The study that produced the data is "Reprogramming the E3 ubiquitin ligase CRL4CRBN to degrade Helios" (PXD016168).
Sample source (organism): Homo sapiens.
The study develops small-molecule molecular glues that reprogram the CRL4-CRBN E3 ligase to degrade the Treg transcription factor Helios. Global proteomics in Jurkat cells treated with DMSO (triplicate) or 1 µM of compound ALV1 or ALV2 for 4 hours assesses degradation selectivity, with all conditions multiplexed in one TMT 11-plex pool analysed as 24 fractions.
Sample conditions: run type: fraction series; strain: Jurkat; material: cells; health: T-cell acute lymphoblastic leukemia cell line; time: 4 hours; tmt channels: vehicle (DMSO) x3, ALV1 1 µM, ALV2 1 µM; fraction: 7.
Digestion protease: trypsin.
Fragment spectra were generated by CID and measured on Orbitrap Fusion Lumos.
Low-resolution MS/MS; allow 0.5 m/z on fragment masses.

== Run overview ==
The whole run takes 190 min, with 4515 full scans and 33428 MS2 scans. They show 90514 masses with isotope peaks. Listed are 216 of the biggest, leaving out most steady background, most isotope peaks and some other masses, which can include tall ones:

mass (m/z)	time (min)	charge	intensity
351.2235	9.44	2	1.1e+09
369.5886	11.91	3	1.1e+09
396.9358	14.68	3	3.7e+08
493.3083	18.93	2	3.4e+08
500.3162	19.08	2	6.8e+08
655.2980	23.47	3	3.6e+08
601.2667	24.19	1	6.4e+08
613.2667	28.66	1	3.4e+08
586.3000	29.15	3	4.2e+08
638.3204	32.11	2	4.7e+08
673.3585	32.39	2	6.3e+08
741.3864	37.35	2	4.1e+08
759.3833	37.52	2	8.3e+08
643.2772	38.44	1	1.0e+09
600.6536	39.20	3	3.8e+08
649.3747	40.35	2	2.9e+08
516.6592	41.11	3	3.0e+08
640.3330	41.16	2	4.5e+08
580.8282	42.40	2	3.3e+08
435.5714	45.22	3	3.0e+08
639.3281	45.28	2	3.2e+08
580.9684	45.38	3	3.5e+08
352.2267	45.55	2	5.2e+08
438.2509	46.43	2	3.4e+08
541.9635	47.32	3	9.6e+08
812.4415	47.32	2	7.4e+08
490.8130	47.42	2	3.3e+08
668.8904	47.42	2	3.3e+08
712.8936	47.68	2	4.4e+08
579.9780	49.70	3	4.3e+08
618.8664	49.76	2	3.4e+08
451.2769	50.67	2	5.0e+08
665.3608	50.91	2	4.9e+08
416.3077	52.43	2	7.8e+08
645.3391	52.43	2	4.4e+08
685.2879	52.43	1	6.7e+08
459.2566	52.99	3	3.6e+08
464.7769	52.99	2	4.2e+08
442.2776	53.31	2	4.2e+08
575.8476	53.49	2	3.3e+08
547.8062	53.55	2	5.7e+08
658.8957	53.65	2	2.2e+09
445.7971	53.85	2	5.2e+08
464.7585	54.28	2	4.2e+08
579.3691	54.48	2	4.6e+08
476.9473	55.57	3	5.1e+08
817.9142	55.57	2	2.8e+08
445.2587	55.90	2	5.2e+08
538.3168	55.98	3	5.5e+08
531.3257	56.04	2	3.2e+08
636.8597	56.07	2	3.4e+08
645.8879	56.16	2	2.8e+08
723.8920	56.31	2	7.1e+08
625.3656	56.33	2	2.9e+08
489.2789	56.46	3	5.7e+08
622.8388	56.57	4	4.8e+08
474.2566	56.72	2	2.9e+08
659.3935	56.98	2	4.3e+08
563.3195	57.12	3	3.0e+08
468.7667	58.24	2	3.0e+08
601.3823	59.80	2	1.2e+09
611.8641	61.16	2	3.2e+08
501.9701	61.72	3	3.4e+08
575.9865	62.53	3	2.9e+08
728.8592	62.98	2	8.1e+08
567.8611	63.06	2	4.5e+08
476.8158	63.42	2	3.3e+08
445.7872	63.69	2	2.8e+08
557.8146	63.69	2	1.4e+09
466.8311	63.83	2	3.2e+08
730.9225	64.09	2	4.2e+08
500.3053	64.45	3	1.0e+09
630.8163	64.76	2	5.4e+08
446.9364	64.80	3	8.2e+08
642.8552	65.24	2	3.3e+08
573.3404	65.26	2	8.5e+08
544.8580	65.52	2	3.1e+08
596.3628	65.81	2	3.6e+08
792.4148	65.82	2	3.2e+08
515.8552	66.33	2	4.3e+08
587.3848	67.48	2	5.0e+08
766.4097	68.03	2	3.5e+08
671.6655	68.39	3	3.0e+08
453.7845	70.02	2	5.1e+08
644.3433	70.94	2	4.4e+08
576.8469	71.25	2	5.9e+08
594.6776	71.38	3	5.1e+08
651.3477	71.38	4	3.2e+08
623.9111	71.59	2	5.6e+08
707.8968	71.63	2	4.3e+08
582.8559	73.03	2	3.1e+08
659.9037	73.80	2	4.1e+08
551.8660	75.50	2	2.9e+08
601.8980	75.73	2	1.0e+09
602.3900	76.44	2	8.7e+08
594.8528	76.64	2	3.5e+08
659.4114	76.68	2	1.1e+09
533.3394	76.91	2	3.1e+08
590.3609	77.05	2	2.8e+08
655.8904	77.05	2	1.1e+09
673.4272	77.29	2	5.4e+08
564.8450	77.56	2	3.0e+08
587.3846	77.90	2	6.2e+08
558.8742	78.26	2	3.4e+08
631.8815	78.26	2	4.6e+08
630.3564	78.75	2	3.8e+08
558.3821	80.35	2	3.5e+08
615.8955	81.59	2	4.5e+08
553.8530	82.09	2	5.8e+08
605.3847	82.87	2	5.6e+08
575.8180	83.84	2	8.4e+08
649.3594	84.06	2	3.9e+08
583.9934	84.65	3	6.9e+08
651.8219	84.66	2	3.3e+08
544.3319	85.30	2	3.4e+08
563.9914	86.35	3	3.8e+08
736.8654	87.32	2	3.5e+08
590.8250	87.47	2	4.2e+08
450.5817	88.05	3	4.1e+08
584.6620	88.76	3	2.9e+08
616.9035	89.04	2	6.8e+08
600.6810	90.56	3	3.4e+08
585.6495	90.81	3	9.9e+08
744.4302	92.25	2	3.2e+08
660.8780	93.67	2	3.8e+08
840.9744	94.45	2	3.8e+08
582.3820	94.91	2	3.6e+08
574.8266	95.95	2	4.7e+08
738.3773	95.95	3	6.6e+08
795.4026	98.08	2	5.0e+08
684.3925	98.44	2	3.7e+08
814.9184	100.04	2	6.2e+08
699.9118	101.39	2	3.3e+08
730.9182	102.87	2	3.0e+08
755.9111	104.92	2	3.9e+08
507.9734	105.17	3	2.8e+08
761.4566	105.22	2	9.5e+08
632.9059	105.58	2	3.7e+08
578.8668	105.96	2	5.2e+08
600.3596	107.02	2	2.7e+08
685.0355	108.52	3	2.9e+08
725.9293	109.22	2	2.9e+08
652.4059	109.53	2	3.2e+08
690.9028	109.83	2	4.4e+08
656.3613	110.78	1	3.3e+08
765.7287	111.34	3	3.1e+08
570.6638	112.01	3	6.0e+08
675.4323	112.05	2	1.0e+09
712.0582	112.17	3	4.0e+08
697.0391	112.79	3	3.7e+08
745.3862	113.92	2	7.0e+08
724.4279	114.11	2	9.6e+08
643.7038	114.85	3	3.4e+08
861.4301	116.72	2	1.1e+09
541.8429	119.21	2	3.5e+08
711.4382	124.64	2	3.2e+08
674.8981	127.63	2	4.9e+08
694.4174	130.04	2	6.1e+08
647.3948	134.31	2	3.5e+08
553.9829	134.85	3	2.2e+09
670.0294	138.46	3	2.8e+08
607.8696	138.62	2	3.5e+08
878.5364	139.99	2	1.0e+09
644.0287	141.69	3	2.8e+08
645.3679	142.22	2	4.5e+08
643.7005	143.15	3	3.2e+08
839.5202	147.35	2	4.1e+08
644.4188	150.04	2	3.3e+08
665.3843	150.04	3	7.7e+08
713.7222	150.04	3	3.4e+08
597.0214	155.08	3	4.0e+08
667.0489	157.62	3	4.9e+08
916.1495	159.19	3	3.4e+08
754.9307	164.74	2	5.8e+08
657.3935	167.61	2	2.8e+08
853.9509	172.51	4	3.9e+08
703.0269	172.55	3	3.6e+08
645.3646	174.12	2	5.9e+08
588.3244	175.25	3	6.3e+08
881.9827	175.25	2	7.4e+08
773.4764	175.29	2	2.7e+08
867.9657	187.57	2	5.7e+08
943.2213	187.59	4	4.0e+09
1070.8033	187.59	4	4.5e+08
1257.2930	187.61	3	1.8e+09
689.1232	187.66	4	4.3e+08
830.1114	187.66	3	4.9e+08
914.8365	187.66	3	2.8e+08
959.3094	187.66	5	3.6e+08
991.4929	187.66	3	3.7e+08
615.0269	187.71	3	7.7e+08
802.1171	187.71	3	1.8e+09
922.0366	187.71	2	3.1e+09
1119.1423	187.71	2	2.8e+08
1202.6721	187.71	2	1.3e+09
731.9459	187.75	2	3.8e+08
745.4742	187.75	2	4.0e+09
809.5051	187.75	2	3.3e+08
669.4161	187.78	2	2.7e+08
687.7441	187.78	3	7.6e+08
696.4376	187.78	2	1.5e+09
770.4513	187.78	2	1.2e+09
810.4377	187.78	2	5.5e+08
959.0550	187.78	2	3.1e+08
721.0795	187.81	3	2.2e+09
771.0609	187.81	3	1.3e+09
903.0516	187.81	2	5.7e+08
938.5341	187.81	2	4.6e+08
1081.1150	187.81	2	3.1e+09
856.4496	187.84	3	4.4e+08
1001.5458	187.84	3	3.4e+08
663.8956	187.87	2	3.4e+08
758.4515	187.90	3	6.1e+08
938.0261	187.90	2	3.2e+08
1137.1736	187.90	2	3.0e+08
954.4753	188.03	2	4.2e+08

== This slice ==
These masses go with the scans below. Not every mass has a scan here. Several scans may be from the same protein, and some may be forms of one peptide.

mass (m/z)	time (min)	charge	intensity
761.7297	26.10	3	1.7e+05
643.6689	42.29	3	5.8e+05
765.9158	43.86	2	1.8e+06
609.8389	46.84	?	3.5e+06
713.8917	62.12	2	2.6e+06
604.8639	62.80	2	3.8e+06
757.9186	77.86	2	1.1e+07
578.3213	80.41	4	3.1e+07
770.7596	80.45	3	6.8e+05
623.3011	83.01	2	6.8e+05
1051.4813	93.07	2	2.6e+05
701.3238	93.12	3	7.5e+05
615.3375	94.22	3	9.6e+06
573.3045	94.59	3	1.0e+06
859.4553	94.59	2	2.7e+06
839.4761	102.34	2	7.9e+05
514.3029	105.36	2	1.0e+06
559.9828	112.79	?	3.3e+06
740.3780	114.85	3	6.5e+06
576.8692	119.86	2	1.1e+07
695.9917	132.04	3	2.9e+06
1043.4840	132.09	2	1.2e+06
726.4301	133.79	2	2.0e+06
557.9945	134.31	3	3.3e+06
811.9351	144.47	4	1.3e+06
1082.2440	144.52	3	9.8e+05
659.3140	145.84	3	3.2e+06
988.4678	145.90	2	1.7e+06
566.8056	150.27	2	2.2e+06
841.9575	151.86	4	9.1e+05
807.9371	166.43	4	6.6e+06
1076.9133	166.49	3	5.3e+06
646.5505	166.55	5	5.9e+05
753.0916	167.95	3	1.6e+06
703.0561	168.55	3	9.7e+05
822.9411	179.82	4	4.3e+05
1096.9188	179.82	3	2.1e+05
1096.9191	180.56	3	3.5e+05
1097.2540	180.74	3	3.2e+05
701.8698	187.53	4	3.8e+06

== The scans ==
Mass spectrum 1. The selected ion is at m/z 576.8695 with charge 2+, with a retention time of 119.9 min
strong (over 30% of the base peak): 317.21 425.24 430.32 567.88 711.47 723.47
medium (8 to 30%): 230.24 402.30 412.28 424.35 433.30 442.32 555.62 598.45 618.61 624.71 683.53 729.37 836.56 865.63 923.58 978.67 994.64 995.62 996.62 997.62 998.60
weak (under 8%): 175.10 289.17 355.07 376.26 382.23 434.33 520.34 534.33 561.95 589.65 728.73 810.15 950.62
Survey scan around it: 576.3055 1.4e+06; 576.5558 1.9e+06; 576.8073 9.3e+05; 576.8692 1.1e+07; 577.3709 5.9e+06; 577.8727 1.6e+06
Interpreted peaks:
175.10 y1 +R
442.32 y4 +PGI
723.47 y7 +PAL
836.56 y8 +L
317.21 b1 +[+229.1629]-S
430.32 b2 +L
598.45 b4 +PA
711.47 b5 +L
865.63 b7 +PG
978.67 b8 +I
425.24 y4-NH3
412.28 b2-H2O
289.17 a1
402.30 a2
683.53 a5
950.62 a8
567.88 precursor-H2O²⁺
Sequences that fit:
1. [+229.1629]-SLPALPGIR: 99%
Protein: E3 SUMO-protein ligase RanBP2 (RANBP2, P49792) (or a close relative)

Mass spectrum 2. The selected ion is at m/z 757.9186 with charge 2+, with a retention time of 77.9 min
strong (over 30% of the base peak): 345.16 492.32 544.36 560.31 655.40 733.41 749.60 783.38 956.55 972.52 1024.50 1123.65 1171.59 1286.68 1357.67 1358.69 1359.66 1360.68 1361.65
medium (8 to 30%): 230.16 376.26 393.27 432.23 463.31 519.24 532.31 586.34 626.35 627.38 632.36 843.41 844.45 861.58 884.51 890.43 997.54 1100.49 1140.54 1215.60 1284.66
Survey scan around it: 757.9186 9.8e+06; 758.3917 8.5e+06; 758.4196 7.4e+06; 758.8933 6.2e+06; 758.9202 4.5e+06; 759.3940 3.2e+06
Interpreted peaks:
376.26 y1 +K[+229.1629]
463.31 y2 +S
626.35 y3 +Y
519.24 b3 +[+229.1629]-ASM
632.36 b4 +L
Sequences that fit:
1. [+229.1629]-ASMLQEYSK[+229.1629]: 85%
2. anything else: 15%
Protein: Zinc finger protein 281 (ZNF281, Q9Y2X9)

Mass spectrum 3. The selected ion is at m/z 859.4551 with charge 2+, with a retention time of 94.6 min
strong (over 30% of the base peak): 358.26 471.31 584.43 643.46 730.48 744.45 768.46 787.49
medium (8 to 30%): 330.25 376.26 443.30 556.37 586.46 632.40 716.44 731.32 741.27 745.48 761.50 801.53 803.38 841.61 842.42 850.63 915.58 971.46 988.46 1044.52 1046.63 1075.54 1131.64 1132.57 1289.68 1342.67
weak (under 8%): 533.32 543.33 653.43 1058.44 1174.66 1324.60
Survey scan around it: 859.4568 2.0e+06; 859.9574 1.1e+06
Interpreted peaks:
376.26 y1 +K[+229.1629]
586.46 y3 +PI
643.46 y4 +G
730.48 y5 +S
801.53 y6 +A
915.58 y7 +N
1046.63 y8 +M
1174.66 y9 +Q
1289.68 y10 +D
803.38 b7
988.46 b9 +NA
1075.54 b10 +S
1342.67 b13 +GPI
358.26 y1-H2O
471.31 y2-H2O
971.46 b9-NH3
1058.44 b10-NH3
1324.60 b13-H2O
850.63 precursor-H2O²⁺
731.32 y5 iso1
Sequences that fit:
1. SDLIDQMNASGPIK[+229.1629]: 99%
Protein: Lymphoid-specific helicase (HELLS, Q9NRZ9)

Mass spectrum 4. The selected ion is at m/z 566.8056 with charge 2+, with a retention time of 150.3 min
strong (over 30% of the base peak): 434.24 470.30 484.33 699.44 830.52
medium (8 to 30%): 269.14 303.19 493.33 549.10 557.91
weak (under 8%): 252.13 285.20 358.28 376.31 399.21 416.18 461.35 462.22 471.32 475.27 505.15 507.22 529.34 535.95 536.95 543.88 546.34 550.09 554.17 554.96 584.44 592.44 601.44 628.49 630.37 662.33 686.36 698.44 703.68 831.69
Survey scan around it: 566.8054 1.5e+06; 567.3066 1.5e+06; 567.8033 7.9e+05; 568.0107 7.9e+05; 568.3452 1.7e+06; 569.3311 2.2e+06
Interpreted peaks:
303.19 y2 +HF
434.24 y3 +M
549.10 y4 +D
471.32 b2 +[+229.1629]-QL
584.44 b3 +L
699.44 b4 +D
830.52 b5 +M
484.33 b6²⁺ +H
285.20 y2-H2O
416.18 y3-H2O
557.91 precursor-H2O²⁺
831.69 b5 iso1
Sequences that fit:
1. [+229.1629]-QLLDMHF: 99%
Protein: Transcriptional repressor CTCF (CTCF, P49711)

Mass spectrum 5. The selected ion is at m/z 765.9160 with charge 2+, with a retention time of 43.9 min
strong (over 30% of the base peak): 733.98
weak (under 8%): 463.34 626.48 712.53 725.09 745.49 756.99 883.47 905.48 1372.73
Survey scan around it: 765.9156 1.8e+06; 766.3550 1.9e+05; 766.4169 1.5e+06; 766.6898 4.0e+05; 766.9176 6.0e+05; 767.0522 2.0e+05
Interpreted peaks:
463.34 y2 +SK[+229.1629]
626.48 y3 +Y
905.48 b6
Sequences that fit:
1. [+229.1629]-ASM[+15.9949]LQEYSK[+229.1629]: 90%
Protein: Zinc finger protein 281 (ZNF281, Q9Y2X9)

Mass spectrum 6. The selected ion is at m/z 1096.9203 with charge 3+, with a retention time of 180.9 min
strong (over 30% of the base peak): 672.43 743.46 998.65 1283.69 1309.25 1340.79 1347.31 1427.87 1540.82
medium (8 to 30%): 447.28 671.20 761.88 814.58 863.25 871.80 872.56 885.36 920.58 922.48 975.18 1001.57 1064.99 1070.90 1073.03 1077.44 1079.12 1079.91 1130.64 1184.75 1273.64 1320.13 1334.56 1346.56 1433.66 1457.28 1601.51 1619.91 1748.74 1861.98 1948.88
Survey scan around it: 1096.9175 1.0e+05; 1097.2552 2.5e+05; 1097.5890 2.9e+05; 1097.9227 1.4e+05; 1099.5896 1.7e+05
Interpreted peaks:
447.28 y2 +AK[+229.1629]
672.43 y4 +PQ
743.46 y5 +A
872.56 y6 +E
1001.57 y7 +E
1130.64 y8 +E
1748.74 y14
998.65 b8
1184.75 b10 +SV
1283.69 b11 +V
1540.82 b14 +GSL
1079.91 b20²⁺
1273.64 b23²⁺ +EEE
1309.25 b24²⁺ +A
1457.28 b27²⁺ +PQA
761.88 b14-H2O²⁺
671.20 y10²⁺ or b12²⁺
814.58 b6 or b15²⁺
922.48 b17-H2O²⁺ or y15-H2O²⁺
975.18 y16²⁺ or b18²⁺
1340.79 y10 or b12
1427.87 b13 or y11
1861.98 y15 or b17
1948.88 y16 or b18
Sequences that fit:
1. [+229.1629]-LSAQGQAISVVGSLSSM[+15.9949]SPLEEEAPQAK[+229.1629]: 99%
Protein: Symplekin (SYMPK, Q92797)

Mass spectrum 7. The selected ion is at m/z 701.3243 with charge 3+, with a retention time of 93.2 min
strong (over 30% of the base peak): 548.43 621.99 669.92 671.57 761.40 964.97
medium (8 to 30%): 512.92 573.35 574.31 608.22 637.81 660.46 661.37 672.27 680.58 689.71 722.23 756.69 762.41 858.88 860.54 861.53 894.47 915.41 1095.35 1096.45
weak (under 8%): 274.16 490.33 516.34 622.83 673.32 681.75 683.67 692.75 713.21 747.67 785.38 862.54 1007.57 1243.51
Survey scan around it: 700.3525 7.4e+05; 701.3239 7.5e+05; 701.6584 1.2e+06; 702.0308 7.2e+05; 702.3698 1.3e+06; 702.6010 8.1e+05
Interpreted peaks:
274.16 y2 +VR
516.34 y4 +EL
573.35 y5 +G
660.46 y6 +S
761.40 y7 +T
860.54 y8 +V
1007.57 y9 +F
512.92 b6²⁺
1095.35 b7 +A
548.43 b7²⁺
621.99 b8²⁺ +F
671.57 b9²⁺ +V
722.23 b10²⁺ +T
661.37 y6 iso1
1096.45 b7 iso1
Sequences that fit:
1. [+229.1629]-C[+57.0215]PDC[+57.0215]DM[+15.9949]AFVTSGELVR: 98%
Protein: Transcriptional repressor CTCF (CTCF, P49711)

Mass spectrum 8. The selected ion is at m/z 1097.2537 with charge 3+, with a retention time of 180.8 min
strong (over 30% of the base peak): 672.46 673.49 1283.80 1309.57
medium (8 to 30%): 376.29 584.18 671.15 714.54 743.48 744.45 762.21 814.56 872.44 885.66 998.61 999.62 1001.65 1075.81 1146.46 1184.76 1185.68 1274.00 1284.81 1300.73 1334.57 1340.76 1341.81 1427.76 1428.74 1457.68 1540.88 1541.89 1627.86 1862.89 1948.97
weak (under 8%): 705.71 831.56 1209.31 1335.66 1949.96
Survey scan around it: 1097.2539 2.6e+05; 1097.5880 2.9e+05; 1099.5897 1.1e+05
Interpreted peaks:
376.29 y1 +K[+229.1629]
672.46 y4 +PQA
743.48 y5 +A
872.44 y6 +E
1001.65 y7 +E
1427.76 y11
831.56 y13²⁺ +SM[+15.9949]
1146.46 y20²⁺
885.66 b7
998.61 b8 +I
1184.76 b10 +SV
1283.80 b11 +V
1540.88 b14 +GSL
1627.86 b15 +S
1209.31 b22²⁺
1274.00 b23²⁺ +E
1309.57 b24²⁺ +A
1457.68 b27²⁺ +PQA
762.21 b14-H2O²⁺
671.15 y10²⁺ or b12²⁺
714.54 y11²⁺ or b13²⁺
814.56 b6 or b15²⁺
1340.76 y10 or b12
1948.97 y16 or b18
673.49 y4 iso1
744.45 y5 iso1
999.62 b8 iso1
1185.68 b10 iso1
1284.81 b11 iso1
1428.74 y11 iso1
Sequences that fit:
1. [+229.1629]-LSAQGQAISVVGSLSSM[+15.9949]SPLEEEAPQAK[+229.1629] with an M+1 precursor: 98%
Protein: Symplekin (SYMPK, Q92797)

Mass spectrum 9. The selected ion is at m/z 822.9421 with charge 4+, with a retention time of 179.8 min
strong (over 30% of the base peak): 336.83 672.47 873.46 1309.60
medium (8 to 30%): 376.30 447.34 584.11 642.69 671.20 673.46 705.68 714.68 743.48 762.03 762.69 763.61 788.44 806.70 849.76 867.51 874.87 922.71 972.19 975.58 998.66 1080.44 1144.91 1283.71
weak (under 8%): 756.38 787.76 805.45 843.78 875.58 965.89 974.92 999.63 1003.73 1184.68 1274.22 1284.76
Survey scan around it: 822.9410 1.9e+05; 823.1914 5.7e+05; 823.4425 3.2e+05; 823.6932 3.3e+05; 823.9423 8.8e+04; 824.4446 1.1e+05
Same neutral mass as scan 6, in a different charge state. The peaks in common include that scan's b8, b10, b11, b24²⁺, y2, y4 and y5.
Interpreted peaks:
376.30 y1 +K[+229.1629]
447.34 y2 +A
672.47 y4 +PQ
336.83 y4²⁺
743.48 y5 +A
874.87 y14²⁺
1003.73 y17²⁺ +GSL
998.66 b8
1184.68 b10 +SV
1283.71 b11 +V
1080.44 b20²⁺
1144.91 b21²⁺ +E
1309.60 b24²⁺ +EEA
867.51 b7-H2O
762.03 b14-H2O²⁺
805.45 b15-H2O²⁺
671.20 y10²⁺ or b12²⁺
714.68 y11²⁺ or b13²⁺
922.71 b17-H2O²⁺ or y15-H2O²⁺
673.46 y4 iso1
999.63 b8 iso1
1284.76 b11 iso1
Sequences that fit:
1. [+229.1629]-LSAQGQAISVVGSLSSM[+15.9949]SPLEEEAPQAK[+229.1629]: 90%
Protein: Symplekin (SYMPK, Q92797)

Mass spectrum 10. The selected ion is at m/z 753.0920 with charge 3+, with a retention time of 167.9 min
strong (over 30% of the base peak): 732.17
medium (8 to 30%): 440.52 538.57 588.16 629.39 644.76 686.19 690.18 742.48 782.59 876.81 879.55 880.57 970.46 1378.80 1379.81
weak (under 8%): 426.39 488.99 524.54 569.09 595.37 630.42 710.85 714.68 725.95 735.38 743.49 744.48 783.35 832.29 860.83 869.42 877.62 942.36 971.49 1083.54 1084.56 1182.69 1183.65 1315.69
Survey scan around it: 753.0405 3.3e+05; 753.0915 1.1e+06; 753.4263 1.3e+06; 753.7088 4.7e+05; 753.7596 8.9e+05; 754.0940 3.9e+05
Interpreted peaks:
782.59 y6
869.42 y7 +S
970.46 y8 +T
1083.54 y9 +I
1182.69 y10 +V
1378.80 y12 +PV
690.18 y12²⁺
629.39 b4
742.48 b5 +I
879.55 b6 +H
440.52 b6²⁺
488.99 b7²⁺ +P
538.57 b8²⁺ +V
588.16 b9²⁺ +V
644.76 b10²⁺ +I
876.81 b14²⁺
686.19 b11-H2O²⁺
630.42 b4 iso1
743.49 b5 iso1
880.57 b6 iso1
971.49 y8 iso1
1084.56 y9 iso1
Sequences that fit:
1. [+229.1629]-GTLQIHPVVITSFEIAM[+15.9949]R: 99%
Protein: Lymphoid-specific helicase (HELLS, Q9NRZ9)

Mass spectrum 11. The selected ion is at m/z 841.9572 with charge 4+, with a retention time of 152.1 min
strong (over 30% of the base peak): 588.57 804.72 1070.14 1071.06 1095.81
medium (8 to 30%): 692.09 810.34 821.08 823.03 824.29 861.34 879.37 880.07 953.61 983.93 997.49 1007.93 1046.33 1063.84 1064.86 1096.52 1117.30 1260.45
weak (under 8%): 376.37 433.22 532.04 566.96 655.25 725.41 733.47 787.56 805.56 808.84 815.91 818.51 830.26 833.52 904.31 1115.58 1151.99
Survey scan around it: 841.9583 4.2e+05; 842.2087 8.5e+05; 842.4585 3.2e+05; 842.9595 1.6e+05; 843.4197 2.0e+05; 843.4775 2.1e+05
Interpreted peaks:
376.37 y1 +K[+229.1629]
733.47 y2 +K[+229.1629]
532.04 y5²⁺ +SEL
588.57 y6²⁺ +I
804.72 y10²⁺
1117.30 y16²⁺
904.31 y20³⁺
953.61 y21³⁺ +F
1007.93 y22³⁺ +Y
655.25 b3 +[+229.1629]-DYF
818.51 b4 +Y
566.96 b7²⁺ +ASR
787.56 b11²⁺
823.03 b12²⁺ +A
879.37 b13²⁺ +L
1095.81 b17²⁺
1151.99 b18²⁺ +I
1260.45 b20²⁺ +SE
997.49 b22³⁺ +LK[+229.1629]
1115.58 b7-NH3
861.34 y11²⁺ or a5
Sequences that fit:
1. [+229.1629]-DYFYASRPESQALPYGDISELK[+229.1629]K[+229.1629]: 99%
Protein: N-acetylgalactosaminyltransferase 7 (GALNT7, Q86SF2)

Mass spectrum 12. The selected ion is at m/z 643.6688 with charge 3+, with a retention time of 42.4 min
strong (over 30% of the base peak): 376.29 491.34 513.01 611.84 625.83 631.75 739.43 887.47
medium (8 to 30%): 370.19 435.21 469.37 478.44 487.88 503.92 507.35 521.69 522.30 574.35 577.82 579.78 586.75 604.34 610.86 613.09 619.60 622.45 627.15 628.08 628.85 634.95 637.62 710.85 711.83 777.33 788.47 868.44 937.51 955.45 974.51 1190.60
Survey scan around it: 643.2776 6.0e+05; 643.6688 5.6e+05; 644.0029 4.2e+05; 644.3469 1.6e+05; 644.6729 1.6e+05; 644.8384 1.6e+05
Interpreted peaks:
376.29 y1 +K[+229.1629]
491.34 y2 +D
739.43 y4 +TM[+15.9949]
370.19 y4²⁺
868.44 y5 +E
955.45 y6 +S
478.44 y6²⁺
521.69 y7²⁺ +S
604.34 b4
788.47 b6 +PS
887.47 b7 +V
974.51 b8 +S
487.88 b8²⁺
1190.60 b10 +SE
777.33 b13²⁺ +TM[+15.9949]D
937.51 y6-H2O
710.85 b12-H2O²⁺
435.21 b7-H2O²⁺ or y5²⁺
Sequences that fit:
1. [+229.1629]-SISSPSVSSETM[+15.9949]DK[+229.1629]: 99%
Protein: E3 SUMO-protein ligase RanBP2 (RANBP2, P49792)

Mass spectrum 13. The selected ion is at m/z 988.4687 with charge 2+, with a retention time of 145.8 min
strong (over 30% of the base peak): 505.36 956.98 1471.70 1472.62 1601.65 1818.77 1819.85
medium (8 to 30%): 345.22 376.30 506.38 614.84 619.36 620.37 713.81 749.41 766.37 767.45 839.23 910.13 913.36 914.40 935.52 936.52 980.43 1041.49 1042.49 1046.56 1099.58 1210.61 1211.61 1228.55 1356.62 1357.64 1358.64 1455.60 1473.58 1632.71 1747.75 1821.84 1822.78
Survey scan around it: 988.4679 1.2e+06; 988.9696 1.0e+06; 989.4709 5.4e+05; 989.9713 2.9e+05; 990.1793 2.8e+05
Interpreted peaks:
376.30 y1 +K[+229.1629]
505.36 y2 +E
620.37 y3 +D
749.41 y4 +E
935.52 y5 +W
1210.61 y7 +FQ
1357.64 y8 +F
1471.70 y9 +N
345.22 b1 +[+229.1629]-D
619.36 b3 +C[+57.0215]N
766.37 b4 +F
913.36 b5 +F
1041.49 b6 +Q
1356.62 b8 +WE
1046.56 y6-NH3
980.43 precursor-NH3²⁺
506.38 y2 iso1
1358.64 y8 iso1
Sequences that fit:
1. [+229.1629]-DC[+57.0215]NFFQWEDEK[+229.1629]: 99%
Protein: rRNA N(6)-adenosine-methyltransferase ZCCHC4 (ZCCHC4, Q9H5U6)

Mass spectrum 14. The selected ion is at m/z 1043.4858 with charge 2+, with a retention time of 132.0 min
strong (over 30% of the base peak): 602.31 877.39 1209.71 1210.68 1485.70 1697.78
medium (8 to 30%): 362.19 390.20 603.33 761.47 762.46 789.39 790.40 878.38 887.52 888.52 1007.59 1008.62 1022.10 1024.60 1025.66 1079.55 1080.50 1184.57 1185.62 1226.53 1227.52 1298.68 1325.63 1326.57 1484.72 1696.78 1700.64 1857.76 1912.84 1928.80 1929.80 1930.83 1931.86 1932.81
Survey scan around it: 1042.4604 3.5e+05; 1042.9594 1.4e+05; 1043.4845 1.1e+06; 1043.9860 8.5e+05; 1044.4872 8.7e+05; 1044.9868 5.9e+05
Against scan 7, this peptide measures about 15.99 Da lighter. Recurring here: that scan's y7 and y9. Moved by the same mass: that scan's b7 to 1079.55.
Interpreted peaks:
761.47 y7
1007.59 y9 +FV
1209.71 y11 +MA
1484.72 y13 +C[+57.0215]D
1696.78 y15 +PD
390.20 b1 +[+229.1629]-C[+57.0215]
602.31 b3 +PD
877.39 b5 +C[+57.0215]D
1008.62 b6 +M
1079.55 b7 +A
1226.53 b8 +F
1325.63 b9 +V
362.19 a1
1485.70 a11
603.33 b3 iso1
878.38 b5 iso1
1080.50 b7 iso1
1326.57 b9 iso1
Sequences that fit:
1. [+229.1629]-C[+57.0215]PDC[+57.0215]DMAFVTSGELVR: 99%
Protein: Transcriptional repressor CTCF (CTCF, P49711)

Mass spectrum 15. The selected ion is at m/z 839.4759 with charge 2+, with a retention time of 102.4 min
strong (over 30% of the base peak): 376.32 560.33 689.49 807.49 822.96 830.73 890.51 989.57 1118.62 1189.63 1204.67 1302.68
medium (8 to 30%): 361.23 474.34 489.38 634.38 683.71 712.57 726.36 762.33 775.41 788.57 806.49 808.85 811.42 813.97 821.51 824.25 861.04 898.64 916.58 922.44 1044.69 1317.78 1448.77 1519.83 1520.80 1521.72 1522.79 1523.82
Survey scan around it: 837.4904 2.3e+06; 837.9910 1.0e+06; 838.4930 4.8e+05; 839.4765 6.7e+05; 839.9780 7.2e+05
Interpreted peaks:
376.32 y1 +K[+229.1629]
489.38 y2 +I
560.33 y3 +A
689.49 y4 +E
788.57 y5 +V
916.58 y6 +Q
1044.69 y7 +Q
1204.67 y8 +C[+57.0215]
1317.78 y9 +I
361.23 b1 +[+229.1629]-M
474.34 b2 +I
634.38 b3 +C[+57.0215]
762.33 b4 +Q
890.51 b5 +Q
989.57 b6 +V
1118.62 b7 +E
1189.63 b8 +A
1302.68 b9 +I
898.64 y6-H2O
830.73 precursor-H2O²⁺
Sequences that fit:
1. [+229.1629]-MIC[+57.0215]QQVEAIK[+229.1629]: 99%
Protein: E3 SUMO-protein ligase RanBP2 (RANBP2, P49792) (or a close relative)

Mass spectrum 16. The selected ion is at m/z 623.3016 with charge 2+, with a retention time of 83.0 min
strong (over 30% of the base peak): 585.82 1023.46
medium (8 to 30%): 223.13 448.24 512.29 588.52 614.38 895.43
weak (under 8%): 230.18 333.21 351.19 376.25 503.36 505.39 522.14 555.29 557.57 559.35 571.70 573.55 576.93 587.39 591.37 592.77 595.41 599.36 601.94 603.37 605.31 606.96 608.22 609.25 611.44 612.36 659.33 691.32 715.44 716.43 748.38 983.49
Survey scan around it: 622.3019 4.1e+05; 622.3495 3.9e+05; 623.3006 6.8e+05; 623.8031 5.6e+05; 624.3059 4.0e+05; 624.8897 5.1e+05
Interpreted peaks:
223.13 y2 +FG
351.19 y3 +Q
555.29 y5 +GF
505.39 b3 +[+229.1629]-STS
691.32 b5 +GE
748.38 b6 +G
895.43 b7 +F
1023.46 b8 +Q
333.21 y3-H2O
614.38 precursor-H2O²⁺
Sequences that fit:
1. [+229.1629]-STSGEGFQFG: 99%
Protein: E3 SUMO-protein ligase RanBP2 (RANBP2, P49792) (or a close relative)

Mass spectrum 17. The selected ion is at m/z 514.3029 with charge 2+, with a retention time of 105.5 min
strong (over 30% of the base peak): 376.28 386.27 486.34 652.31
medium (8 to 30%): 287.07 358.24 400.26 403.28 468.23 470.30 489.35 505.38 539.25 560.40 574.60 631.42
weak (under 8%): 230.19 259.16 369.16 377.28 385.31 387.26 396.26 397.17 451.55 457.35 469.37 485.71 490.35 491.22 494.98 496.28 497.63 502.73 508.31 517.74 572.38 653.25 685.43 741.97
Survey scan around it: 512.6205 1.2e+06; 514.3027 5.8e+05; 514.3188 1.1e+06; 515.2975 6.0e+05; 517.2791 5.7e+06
Interpreted peaks: none made
Sequences that fit: unassigned

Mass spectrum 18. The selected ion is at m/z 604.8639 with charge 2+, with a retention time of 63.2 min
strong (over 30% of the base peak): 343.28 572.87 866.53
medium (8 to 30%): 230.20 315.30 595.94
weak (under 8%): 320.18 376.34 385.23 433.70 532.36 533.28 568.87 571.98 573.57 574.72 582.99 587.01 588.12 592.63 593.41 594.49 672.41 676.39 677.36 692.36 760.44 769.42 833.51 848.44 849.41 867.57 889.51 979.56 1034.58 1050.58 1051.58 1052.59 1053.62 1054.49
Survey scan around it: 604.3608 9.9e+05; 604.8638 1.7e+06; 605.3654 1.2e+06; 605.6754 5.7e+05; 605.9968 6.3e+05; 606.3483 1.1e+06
Interpreted peaks:
672.41 y6
769.42 y7 +P
385.23 y7²⁺
866.53 y8 +P
433.70 y8²⁺
343.28 b1 +[+229.1629]-I
1034.58 b8
848.44 y8-H2O
315.30 a1
595.94 precursor-H2O²⁺
867.57 y8 iso1
Sequences that fit:
1. [+229.1629]-IPPPIGTER: 95%
Protein: Ankyrin repeat and KH domain-containing protein 1 (ANKHD1, Q8IWZ3)

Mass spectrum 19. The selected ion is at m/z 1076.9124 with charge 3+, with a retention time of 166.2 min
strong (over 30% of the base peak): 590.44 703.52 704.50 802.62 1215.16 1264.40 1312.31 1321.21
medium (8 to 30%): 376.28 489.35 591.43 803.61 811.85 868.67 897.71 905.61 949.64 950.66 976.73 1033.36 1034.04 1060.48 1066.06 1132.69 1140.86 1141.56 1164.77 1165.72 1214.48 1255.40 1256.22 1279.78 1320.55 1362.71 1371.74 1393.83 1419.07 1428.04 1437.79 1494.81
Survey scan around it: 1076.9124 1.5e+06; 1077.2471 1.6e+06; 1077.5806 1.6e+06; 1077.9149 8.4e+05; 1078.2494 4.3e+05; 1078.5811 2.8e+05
Interpreted peaks:
376.28 y1 +K[+229.1629]
489.35 y2 +L
590.44 y3 +T
703.52 y4 +I
802.62 y5 +V
949.64 y6 +F
1164.77 y8 +SQ
905.61 b7
811.85 b14²⁺
1033.36 b18²⁺
1140.86 b20²⁺ +SQ
1214.48 b21²⁺ +F
1320.55 b23²⁺ +VI
868.67 y13²⁺ or b15²⁺
591.43 y3 iso1
704.50 y4 iso1
950.66 y6 iso1
1165.72 y8 iso1
Sequences that fit:
1. [+229.1629]-HTGPGLLSMANQGQNTNNSQFVITLK[+229.1629]: 90%
Protein: E3 SUMO-protein ligase RanBP2 (RANBP2, P49792)

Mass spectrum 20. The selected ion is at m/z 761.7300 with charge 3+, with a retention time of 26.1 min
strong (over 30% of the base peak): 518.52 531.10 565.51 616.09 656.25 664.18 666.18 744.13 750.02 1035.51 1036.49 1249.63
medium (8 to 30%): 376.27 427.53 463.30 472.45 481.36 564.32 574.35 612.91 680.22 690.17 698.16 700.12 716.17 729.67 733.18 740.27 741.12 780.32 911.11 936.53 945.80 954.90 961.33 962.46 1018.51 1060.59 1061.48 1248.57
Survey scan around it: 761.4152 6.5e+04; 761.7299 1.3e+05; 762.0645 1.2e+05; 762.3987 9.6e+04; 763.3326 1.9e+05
Interpreted peaks:
376.27 y1 +K[+229.1629]
463.30 y2 +S
564.32 y3 +T
780.32 y5 +SE
1035.51 y8 +PAS
518.52 y8²⁺
961.33 b7
481.36 b7²⁺
1060.59 b8 +V
574.35 b9²⁺ +S
1248.57 b10 +T
911.11 b16²⁺
1018.51 y8-NH3
565.51 b9-H2O²⁺
700.12 b12-H2O²⁺
962.46 b7 iso1
1036.49 y8 iso1
1061.48 b8 iso1
Sequences that fit:
1. [+229.1629]-QN[+0.9840]QTTSAVSTPASSETSK[+229.1629]: 40%
2. [+229.1629]-QNQ[+0.9840]TTSAVSTPASSETSK[+229.1629]: 35%
3. [+229.1629]-Q[+0.9840]NQTTSAVSTPASSETSK[+229.1629]: 10%
4. anything else: 15%
Protein: E3 SUMO-protein ligase RanBP2 (RANBP2, P49792)

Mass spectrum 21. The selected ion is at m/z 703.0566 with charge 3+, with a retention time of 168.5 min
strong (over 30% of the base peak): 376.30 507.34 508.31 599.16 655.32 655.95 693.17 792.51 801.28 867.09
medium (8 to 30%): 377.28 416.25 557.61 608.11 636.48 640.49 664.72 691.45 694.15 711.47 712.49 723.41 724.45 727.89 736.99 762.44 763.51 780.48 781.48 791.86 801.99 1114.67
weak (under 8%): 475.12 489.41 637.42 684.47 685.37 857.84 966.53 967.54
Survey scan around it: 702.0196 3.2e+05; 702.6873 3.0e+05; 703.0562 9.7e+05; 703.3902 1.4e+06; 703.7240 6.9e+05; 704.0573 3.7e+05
Interpreted peaks:
376.30 y1 +K[+229.1629]
507.34 y2 +M
636.48 y3 +E
723.41 y4 +S
780.48 y5 +G
640.49 b4
711.47 b5 +A
966.53 b8 +PSA
557.61 b9²⁺ +F
608.11 b10²⁺ +T
664.72 b11²⁺ +L
693.17 b12²⁺ +G
801.28 b14²⁺ +SE
489.41 y2-H2O
762.44 y5-H2O
599.16 b10-H2O²⁺
655.32 b11-H2O²⁺
791.86 b14-H2O²⁺
377.28 y1 iso1
508.31 y2 iso1
637.42 y3 iso1
724.45 y4 iso1
781.48 y5 iso1
Sequences that fit:
1. [+229.1629]-PIAEAPSAFTLGSEMK[+229.1629]: 99%
Protein: E3 SUMO-protein ligase RanBP2 (RANBP2, P49792)

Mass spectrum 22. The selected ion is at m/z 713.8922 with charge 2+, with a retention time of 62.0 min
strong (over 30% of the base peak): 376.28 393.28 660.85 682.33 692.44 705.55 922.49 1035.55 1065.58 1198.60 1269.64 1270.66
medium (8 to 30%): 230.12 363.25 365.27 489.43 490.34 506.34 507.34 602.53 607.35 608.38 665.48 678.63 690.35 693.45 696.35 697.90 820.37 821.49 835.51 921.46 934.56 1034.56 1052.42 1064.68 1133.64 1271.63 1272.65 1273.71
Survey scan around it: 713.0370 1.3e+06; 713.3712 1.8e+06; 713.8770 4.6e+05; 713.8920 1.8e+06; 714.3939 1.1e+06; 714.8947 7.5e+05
Interpreted peaks:
363.25 y3 +STR
820.37 y7
921.46 y8 +T
1034.56 y9 +L
393.28 b1 +[+229.1629]-Y
506.34 b2 +L
607.35 b3 +T
1064.68 b7
690.35 y6-NH3
1133.64 b8-H2O
365.27 a1
692.44 a4
Sequences that fit:
1. [+229.1629]-YLTLNTESTR: 90%
Protein: Cholinesterase (BCHE, P06276)

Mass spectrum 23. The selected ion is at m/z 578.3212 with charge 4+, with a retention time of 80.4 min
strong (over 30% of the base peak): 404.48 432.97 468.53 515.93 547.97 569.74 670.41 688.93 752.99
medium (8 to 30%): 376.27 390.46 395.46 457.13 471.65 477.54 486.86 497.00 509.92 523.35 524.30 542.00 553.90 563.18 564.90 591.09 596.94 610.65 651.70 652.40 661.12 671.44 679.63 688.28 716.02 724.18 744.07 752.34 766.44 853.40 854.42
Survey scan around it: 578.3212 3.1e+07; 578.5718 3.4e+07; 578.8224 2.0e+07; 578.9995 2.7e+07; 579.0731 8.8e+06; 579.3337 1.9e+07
Interpreted peaks:
376.27 y1 +K[+229.1629]
523.35 y2 +F
652.40 y3 +E
766.44 y4 +N
853.40 y5 +S
688.28 y10²⁺
724.18 y11²⁺ +A
752.34 y12²⁺ +G
670.41 b4
404.48 b5²⁺ +H
432.97 b6²⁺ +G
468.53 b7²⁺ +A
497.00 b8²⁺ +G
610.65 b10²⁺ +IN
661.12 b11²⁺ +T
515.93 b13³⁺ +HS
524.30 y2 iso1
671.44 b4 iso1
854.42 y5 iso1
Sequences that fit:
1. [+229.1629]-VLLDHGAGINTHSNEFK[+229.1629]: 99%
Protein: Ankyrin repeat and KH domain-containing protein 1 (ANKHD1, Q8IWZ3)

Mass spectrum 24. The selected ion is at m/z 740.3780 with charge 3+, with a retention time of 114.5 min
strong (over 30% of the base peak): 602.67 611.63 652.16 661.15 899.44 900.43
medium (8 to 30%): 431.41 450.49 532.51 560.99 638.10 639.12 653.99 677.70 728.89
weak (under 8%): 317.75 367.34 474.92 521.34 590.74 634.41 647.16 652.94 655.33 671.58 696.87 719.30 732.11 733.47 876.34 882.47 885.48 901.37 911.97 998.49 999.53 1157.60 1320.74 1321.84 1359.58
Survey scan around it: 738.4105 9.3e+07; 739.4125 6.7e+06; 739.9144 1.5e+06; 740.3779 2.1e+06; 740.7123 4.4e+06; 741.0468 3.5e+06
Interpreted peaks:
655.33 y6
899.44 y8 +PF
450.49 y8²⁺
998.49 y9 +V
521.34 b3 +[+229.1629]-GPH
634.41 b4 +L
317.75 b4²⁺
733.47 b5 +V
431.41 b6²⁺ +Q
474.92 b7²⁺ +S
532.51 b8²⁺ +D
560.99 b9²⁺ +G
611.63 b10²⁺ +T
1320.74 b11 +V
661.15 b11²⁺
653.99 b16³⁺
677.70 b17³⁺ +A
638.10 y6-NH3
882.47 y8-NH3
639.12 y18-H2O³⁺
602.67 b10-H2O²⁺
652.16 b11-H2O²⁺
Sequences that fit:
1. [+229.1629]-GPHLVQSDGTVPFWAHAGN: 99%
Protein: Protein ERGIC-53 (LMAN1, P49257)

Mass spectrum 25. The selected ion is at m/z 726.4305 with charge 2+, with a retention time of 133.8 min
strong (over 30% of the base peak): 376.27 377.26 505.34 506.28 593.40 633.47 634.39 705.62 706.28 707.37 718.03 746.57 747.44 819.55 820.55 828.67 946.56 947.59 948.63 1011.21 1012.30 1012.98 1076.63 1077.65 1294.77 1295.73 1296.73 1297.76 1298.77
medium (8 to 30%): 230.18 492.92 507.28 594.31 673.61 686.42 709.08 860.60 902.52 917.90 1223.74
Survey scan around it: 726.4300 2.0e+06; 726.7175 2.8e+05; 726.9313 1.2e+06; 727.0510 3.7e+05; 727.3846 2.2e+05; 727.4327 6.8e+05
Interpreted peaks:
376.27 y1 +K[+229.1629]
505.34 y2 +E
633.47 y3 +Q
746.57 y4 +L
946.56 y6 +SI
506.28 b2 +[+229.1629]-FE
593.40 b3 +S
819.55 b5 +IL
947.59 b6 +Q
1076.63 b7 +E
948.63 b6 iso1
1077.65 b7 iso1
Sequences that fit:
1. [+229.1629]-FESILQEK[+229.1629]: 99%
Protein: E3 ISG15--protein ligase HERC5 (HERC5, Q9UII4)

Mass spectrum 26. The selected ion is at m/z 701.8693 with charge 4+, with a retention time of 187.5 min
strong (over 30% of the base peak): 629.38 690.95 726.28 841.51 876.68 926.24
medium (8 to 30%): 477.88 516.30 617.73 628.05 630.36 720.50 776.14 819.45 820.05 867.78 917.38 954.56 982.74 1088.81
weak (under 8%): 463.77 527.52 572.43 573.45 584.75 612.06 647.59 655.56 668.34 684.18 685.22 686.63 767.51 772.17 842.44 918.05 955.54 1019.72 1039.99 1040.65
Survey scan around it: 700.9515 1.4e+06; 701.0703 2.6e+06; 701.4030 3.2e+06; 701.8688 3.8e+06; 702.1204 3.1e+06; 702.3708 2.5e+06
Interpreted peaks:
668.34 y5
767.51 y6 +V
776.14 y13²⁺
819.45 y14²⁺ +S
876.68 y15²⁺ +N
926.24 y16²⁺ +V
617.73 y16³⁺
982.74 y17²⁺ +I
1039.99 y18²⁺ +D
1088.81 y19²⁺ +P
516.30 b3 +[+229.1629]-DGN
629.38 b4 +L
841.51 b6 +PD
954.56 b7 +I
477.88 b7²⁺
628.05 b10²⁺ +VNS
1019.72 b17²⁺
690.95 b12-H2O²⁺
726.28 y19³⁺ or b5
630.36 b4 iso1
842.44 b6 iso1
955.54 b7 iso1
Sequences that fit:
1. [+229.1629]-DGNLPDIVNSGSLHEFLVNLHER: 99%
Protein: Cytochrome P450 20A1 (CYP20A1, Q6UW02)

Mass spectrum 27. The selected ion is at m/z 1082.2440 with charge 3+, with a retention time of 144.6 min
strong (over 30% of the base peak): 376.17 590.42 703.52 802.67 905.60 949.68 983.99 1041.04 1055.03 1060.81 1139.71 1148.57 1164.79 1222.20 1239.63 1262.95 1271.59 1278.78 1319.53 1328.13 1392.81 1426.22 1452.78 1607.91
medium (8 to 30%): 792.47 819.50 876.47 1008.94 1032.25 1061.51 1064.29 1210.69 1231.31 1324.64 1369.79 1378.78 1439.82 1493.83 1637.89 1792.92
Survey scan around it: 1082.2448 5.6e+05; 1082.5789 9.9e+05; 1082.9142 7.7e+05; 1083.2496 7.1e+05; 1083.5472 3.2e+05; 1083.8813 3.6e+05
Against scan 19, this peptide measures about 15.99 Da heavier. Recurring here: that scan's b7, y1, y3, y4, y5, y6 and y8. Shifted by that mass, divided by the ion's charge: that scan's b14²⁺ to 819.50, b18²⁺ to 1041.04, b20²⁺ to 1148.57, b21²⁺ to 1222.20, b23²⁺ to 1328.13.
Interpreted peaks:
376.17 y1 +K[+229.1629]
590.42 y3 +TL
703.52 y4 +I
802.67 y5 +V
949.68 y6 +F
1164.79 y8 +SQ
1278.78 y9 +N
1392.81 y10 +N
1493.83 y11 +T
1607.91 y12 +N
1792.92 y14 +GQ
1439.82 y25²⁺
792.47 b6
905.60 b7 +L
1139.71 b9 +SM[+15.9949]
1210.69 b10 +A
1324.64 b11 +N
1452.78 b12 +Q
1637.89 b14 +GQ
819.50 b14²⁺
876.47 b15²⁺ +N
983.99 b17²⁺ +TN
1041.04 b18²⁺ +N
1148.57 b20²⁺ +SQ
1222.20 b21²⁺ +F
1271.59 b22²⁺ +V
1328.13 b23²⁺ +I
1378.78 b24²⁺ +T
1032.25 b18-H2O²⁺
1369.79 b24-H2O²⁺
1426.22 b25-H2O²⁺
Sequences that fit:
1. [+229.1629]-HTGPGLLSM[+15.9949]ANQGQNTNNSQFVITLK[+229.1629]: 99%
Protein: E3 SUMO-protein ligase RanBP2 (RANBP2, P49792)

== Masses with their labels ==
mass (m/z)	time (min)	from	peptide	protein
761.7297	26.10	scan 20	[+229.1629]-QN[+0.9840]QTTSAVSTPASSETSK[+229.1629] (site uncertain)	RANBP2
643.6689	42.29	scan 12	[+229.1629]-SISSPSVSSETM[+15.9949]DK[+229.1629]	RANBP2
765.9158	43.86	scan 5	[+229.1629]-ASM[+15.9949]LQEYSK[+229.1629]	ZNF281
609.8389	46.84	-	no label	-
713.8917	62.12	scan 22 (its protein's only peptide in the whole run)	[+229.1629]-YLTLNTESTR	BCHE (rests on one peptide)
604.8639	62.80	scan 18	[+229.1629]-IPPPIGTER	ANKHD1
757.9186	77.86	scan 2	[+229.1629]-ASMLQEYSK[+229.1629]	ZNF281
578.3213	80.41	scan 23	[+229.1629]-VLLDHGAGINTHSNEFK[+229.1629]	ANKHD1
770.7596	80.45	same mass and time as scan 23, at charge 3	[+229.1629]-VLLDHGAGINTHSNEFK[+229.1629]	ANKHD1
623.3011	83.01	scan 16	[+229.1629]-STSGEGFQFG	RANBP2 (or a close relative)
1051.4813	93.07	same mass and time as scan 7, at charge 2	[+229.1629]-C[+57.0215]PDC[+57.0215]DM[+15.9949]AFVTSGELVR	CTCF
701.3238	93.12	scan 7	[+229.1629]-C[+57.0215]PDC[+57.0215]DM[+15.9949]AFVTSGELVR	CTCF
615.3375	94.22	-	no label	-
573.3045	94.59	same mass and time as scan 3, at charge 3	SDLIDQMNASGPIK[+229.1629]	HELLS
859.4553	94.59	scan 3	SDLIDQMNASGPIK[+229.1629]	HELLS
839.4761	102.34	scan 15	[+229.1629]-MIC[+57.0215]QQVEAIK[+229.1629]	RANBP2 (or a close relative)
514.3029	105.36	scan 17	no label	-
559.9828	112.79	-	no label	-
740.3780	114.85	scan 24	[+229.1629]-GPHLVQSDGTVPFWAHAGN	LMAN1
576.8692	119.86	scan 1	[+229.1629]-SLPALPGIR	RANBP2 (or a close relative)
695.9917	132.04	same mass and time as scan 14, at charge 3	[+229.1629]-C[+57.0215]PDC[+57.0215]DMAFVTSGELVR	CTCF
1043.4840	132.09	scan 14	[+229.1629]-C[+57.0215]PDC[+57.0215]DMAFVTSGELVR	CTCF
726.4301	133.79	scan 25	[+229.1629]-FESILQEK[+229.1629]	HERC5
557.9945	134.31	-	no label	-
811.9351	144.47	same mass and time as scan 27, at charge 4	[+229.1629]-HTGPGLLSM[+15.9949]ANQGQNTNNSQFVITLK[+229.1629]	RANBP2
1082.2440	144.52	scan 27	[+229.1629]-HTGPGLLSM[+15.9949]ANQGQNTNNSQFVITLK[+229.1629]	RANBP2
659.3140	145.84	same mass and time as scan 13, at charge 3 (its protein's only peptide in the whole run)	[+229.1629]-DC[+57.0215]NFFQWEDEK[+229.1629]	ZCCHC4 (rests on one peptide)
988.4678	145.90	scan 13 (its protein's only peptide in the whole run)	[+229.1629]-DC[+57.0215]NFFQWEDEK[+229.1629]	ZCCHC4 (rests on one peptide)
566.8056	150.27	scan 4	[+229.1629]-QLLDMHF	CTCF
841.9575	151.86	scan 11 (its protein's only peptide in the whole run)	[+229.1629]-DYFYASRPESQALPYGDISELK[+229.1629]K[+229.1629]	GALNT7 (rests on one peptide)
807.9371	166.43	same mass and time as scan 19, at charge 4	[+229.1629]-HTGPGLLSMANQGQNTNNSQFVITLK[+229.1629]	RANBP2
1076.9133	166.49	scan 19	[+229.1629]-HTGPGLLSMANQGQNTNNSQFVITLK[+229.1629]	RANBP2
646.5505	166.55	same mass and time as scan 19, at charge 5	[+229.1629]-HTGPGLLSMANQGQNTNNSQFVITLK[+229.1629]	RANBP2
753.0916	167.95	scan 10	[+229.1629]-GTLQIHPVVITSFEIAM[+15.9949]R	HELLS
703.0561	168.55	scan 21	[+229.1629]-PIAEAPSAFTLGSEMK[+229.1629]	RANBP2
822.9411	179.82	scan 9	[+229.1629]-LSAQGQAISVVGSLSSM[+15.9949]SPLEEEAPQAK[+229.1629]	SYMPK
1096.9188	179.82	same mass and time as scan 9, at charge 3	[+229.1629]-LSAQGQAISVVGSLSSM[+15.9949]SPLEEEAPQAK[+229.1629]	SYMPK
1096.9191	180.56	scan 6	[+229.1629]-LSAQGQAISVVGSLSSM[+15.9949]SPLEEEAPQAK[+229.1629]	SYMPK
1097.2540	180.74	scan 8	[+229.1629]-LSAQGQAISVVGSLSSM[+15.9949]SPLEEEAPQAK[+229.1629] with an M+1 precursor	SYMPK
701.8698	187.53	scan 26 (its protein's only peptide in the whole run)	[+229.1629]-DGNLPDIVNSGSLHEFLVNLHER	CYP20A1 (rests on one peptide)

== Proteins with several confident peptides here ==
- Scans 1, 12, 15, 16, 19, 20, 21 and 27: 7 peptides of E3 SUMO-protein ligase RanBP2 (RANBP2, P49792). These scans cover residues 446-454, 813-822, 1635-1652, 1813-1828, 1953-1962, 2802-2815 and 3152-3177 of its 3224 residues. 3 of the peptides could also come from a close relative.
- Scans 3 and 10: 2 peptides of Lymphoid-specific helicase (HELLS, Q9NRZ9). These scans cover residues 321-338 and 804-817 of its 838 residues.
- Scans 4, 7 and 14: 2 peptides of Transcriptional repressor CTCF (CTCF, P49711). These scans cover residues 324-339 and 536-542 of its 727 residues.
- Scans 18 and 23: 2 peptides of Ankyrin repeat and KH domain-containing protein 1 (ANKHD1, Q8IWZ3). These scans cover residues 356-372 and 2364-2372 of its 2542 residues.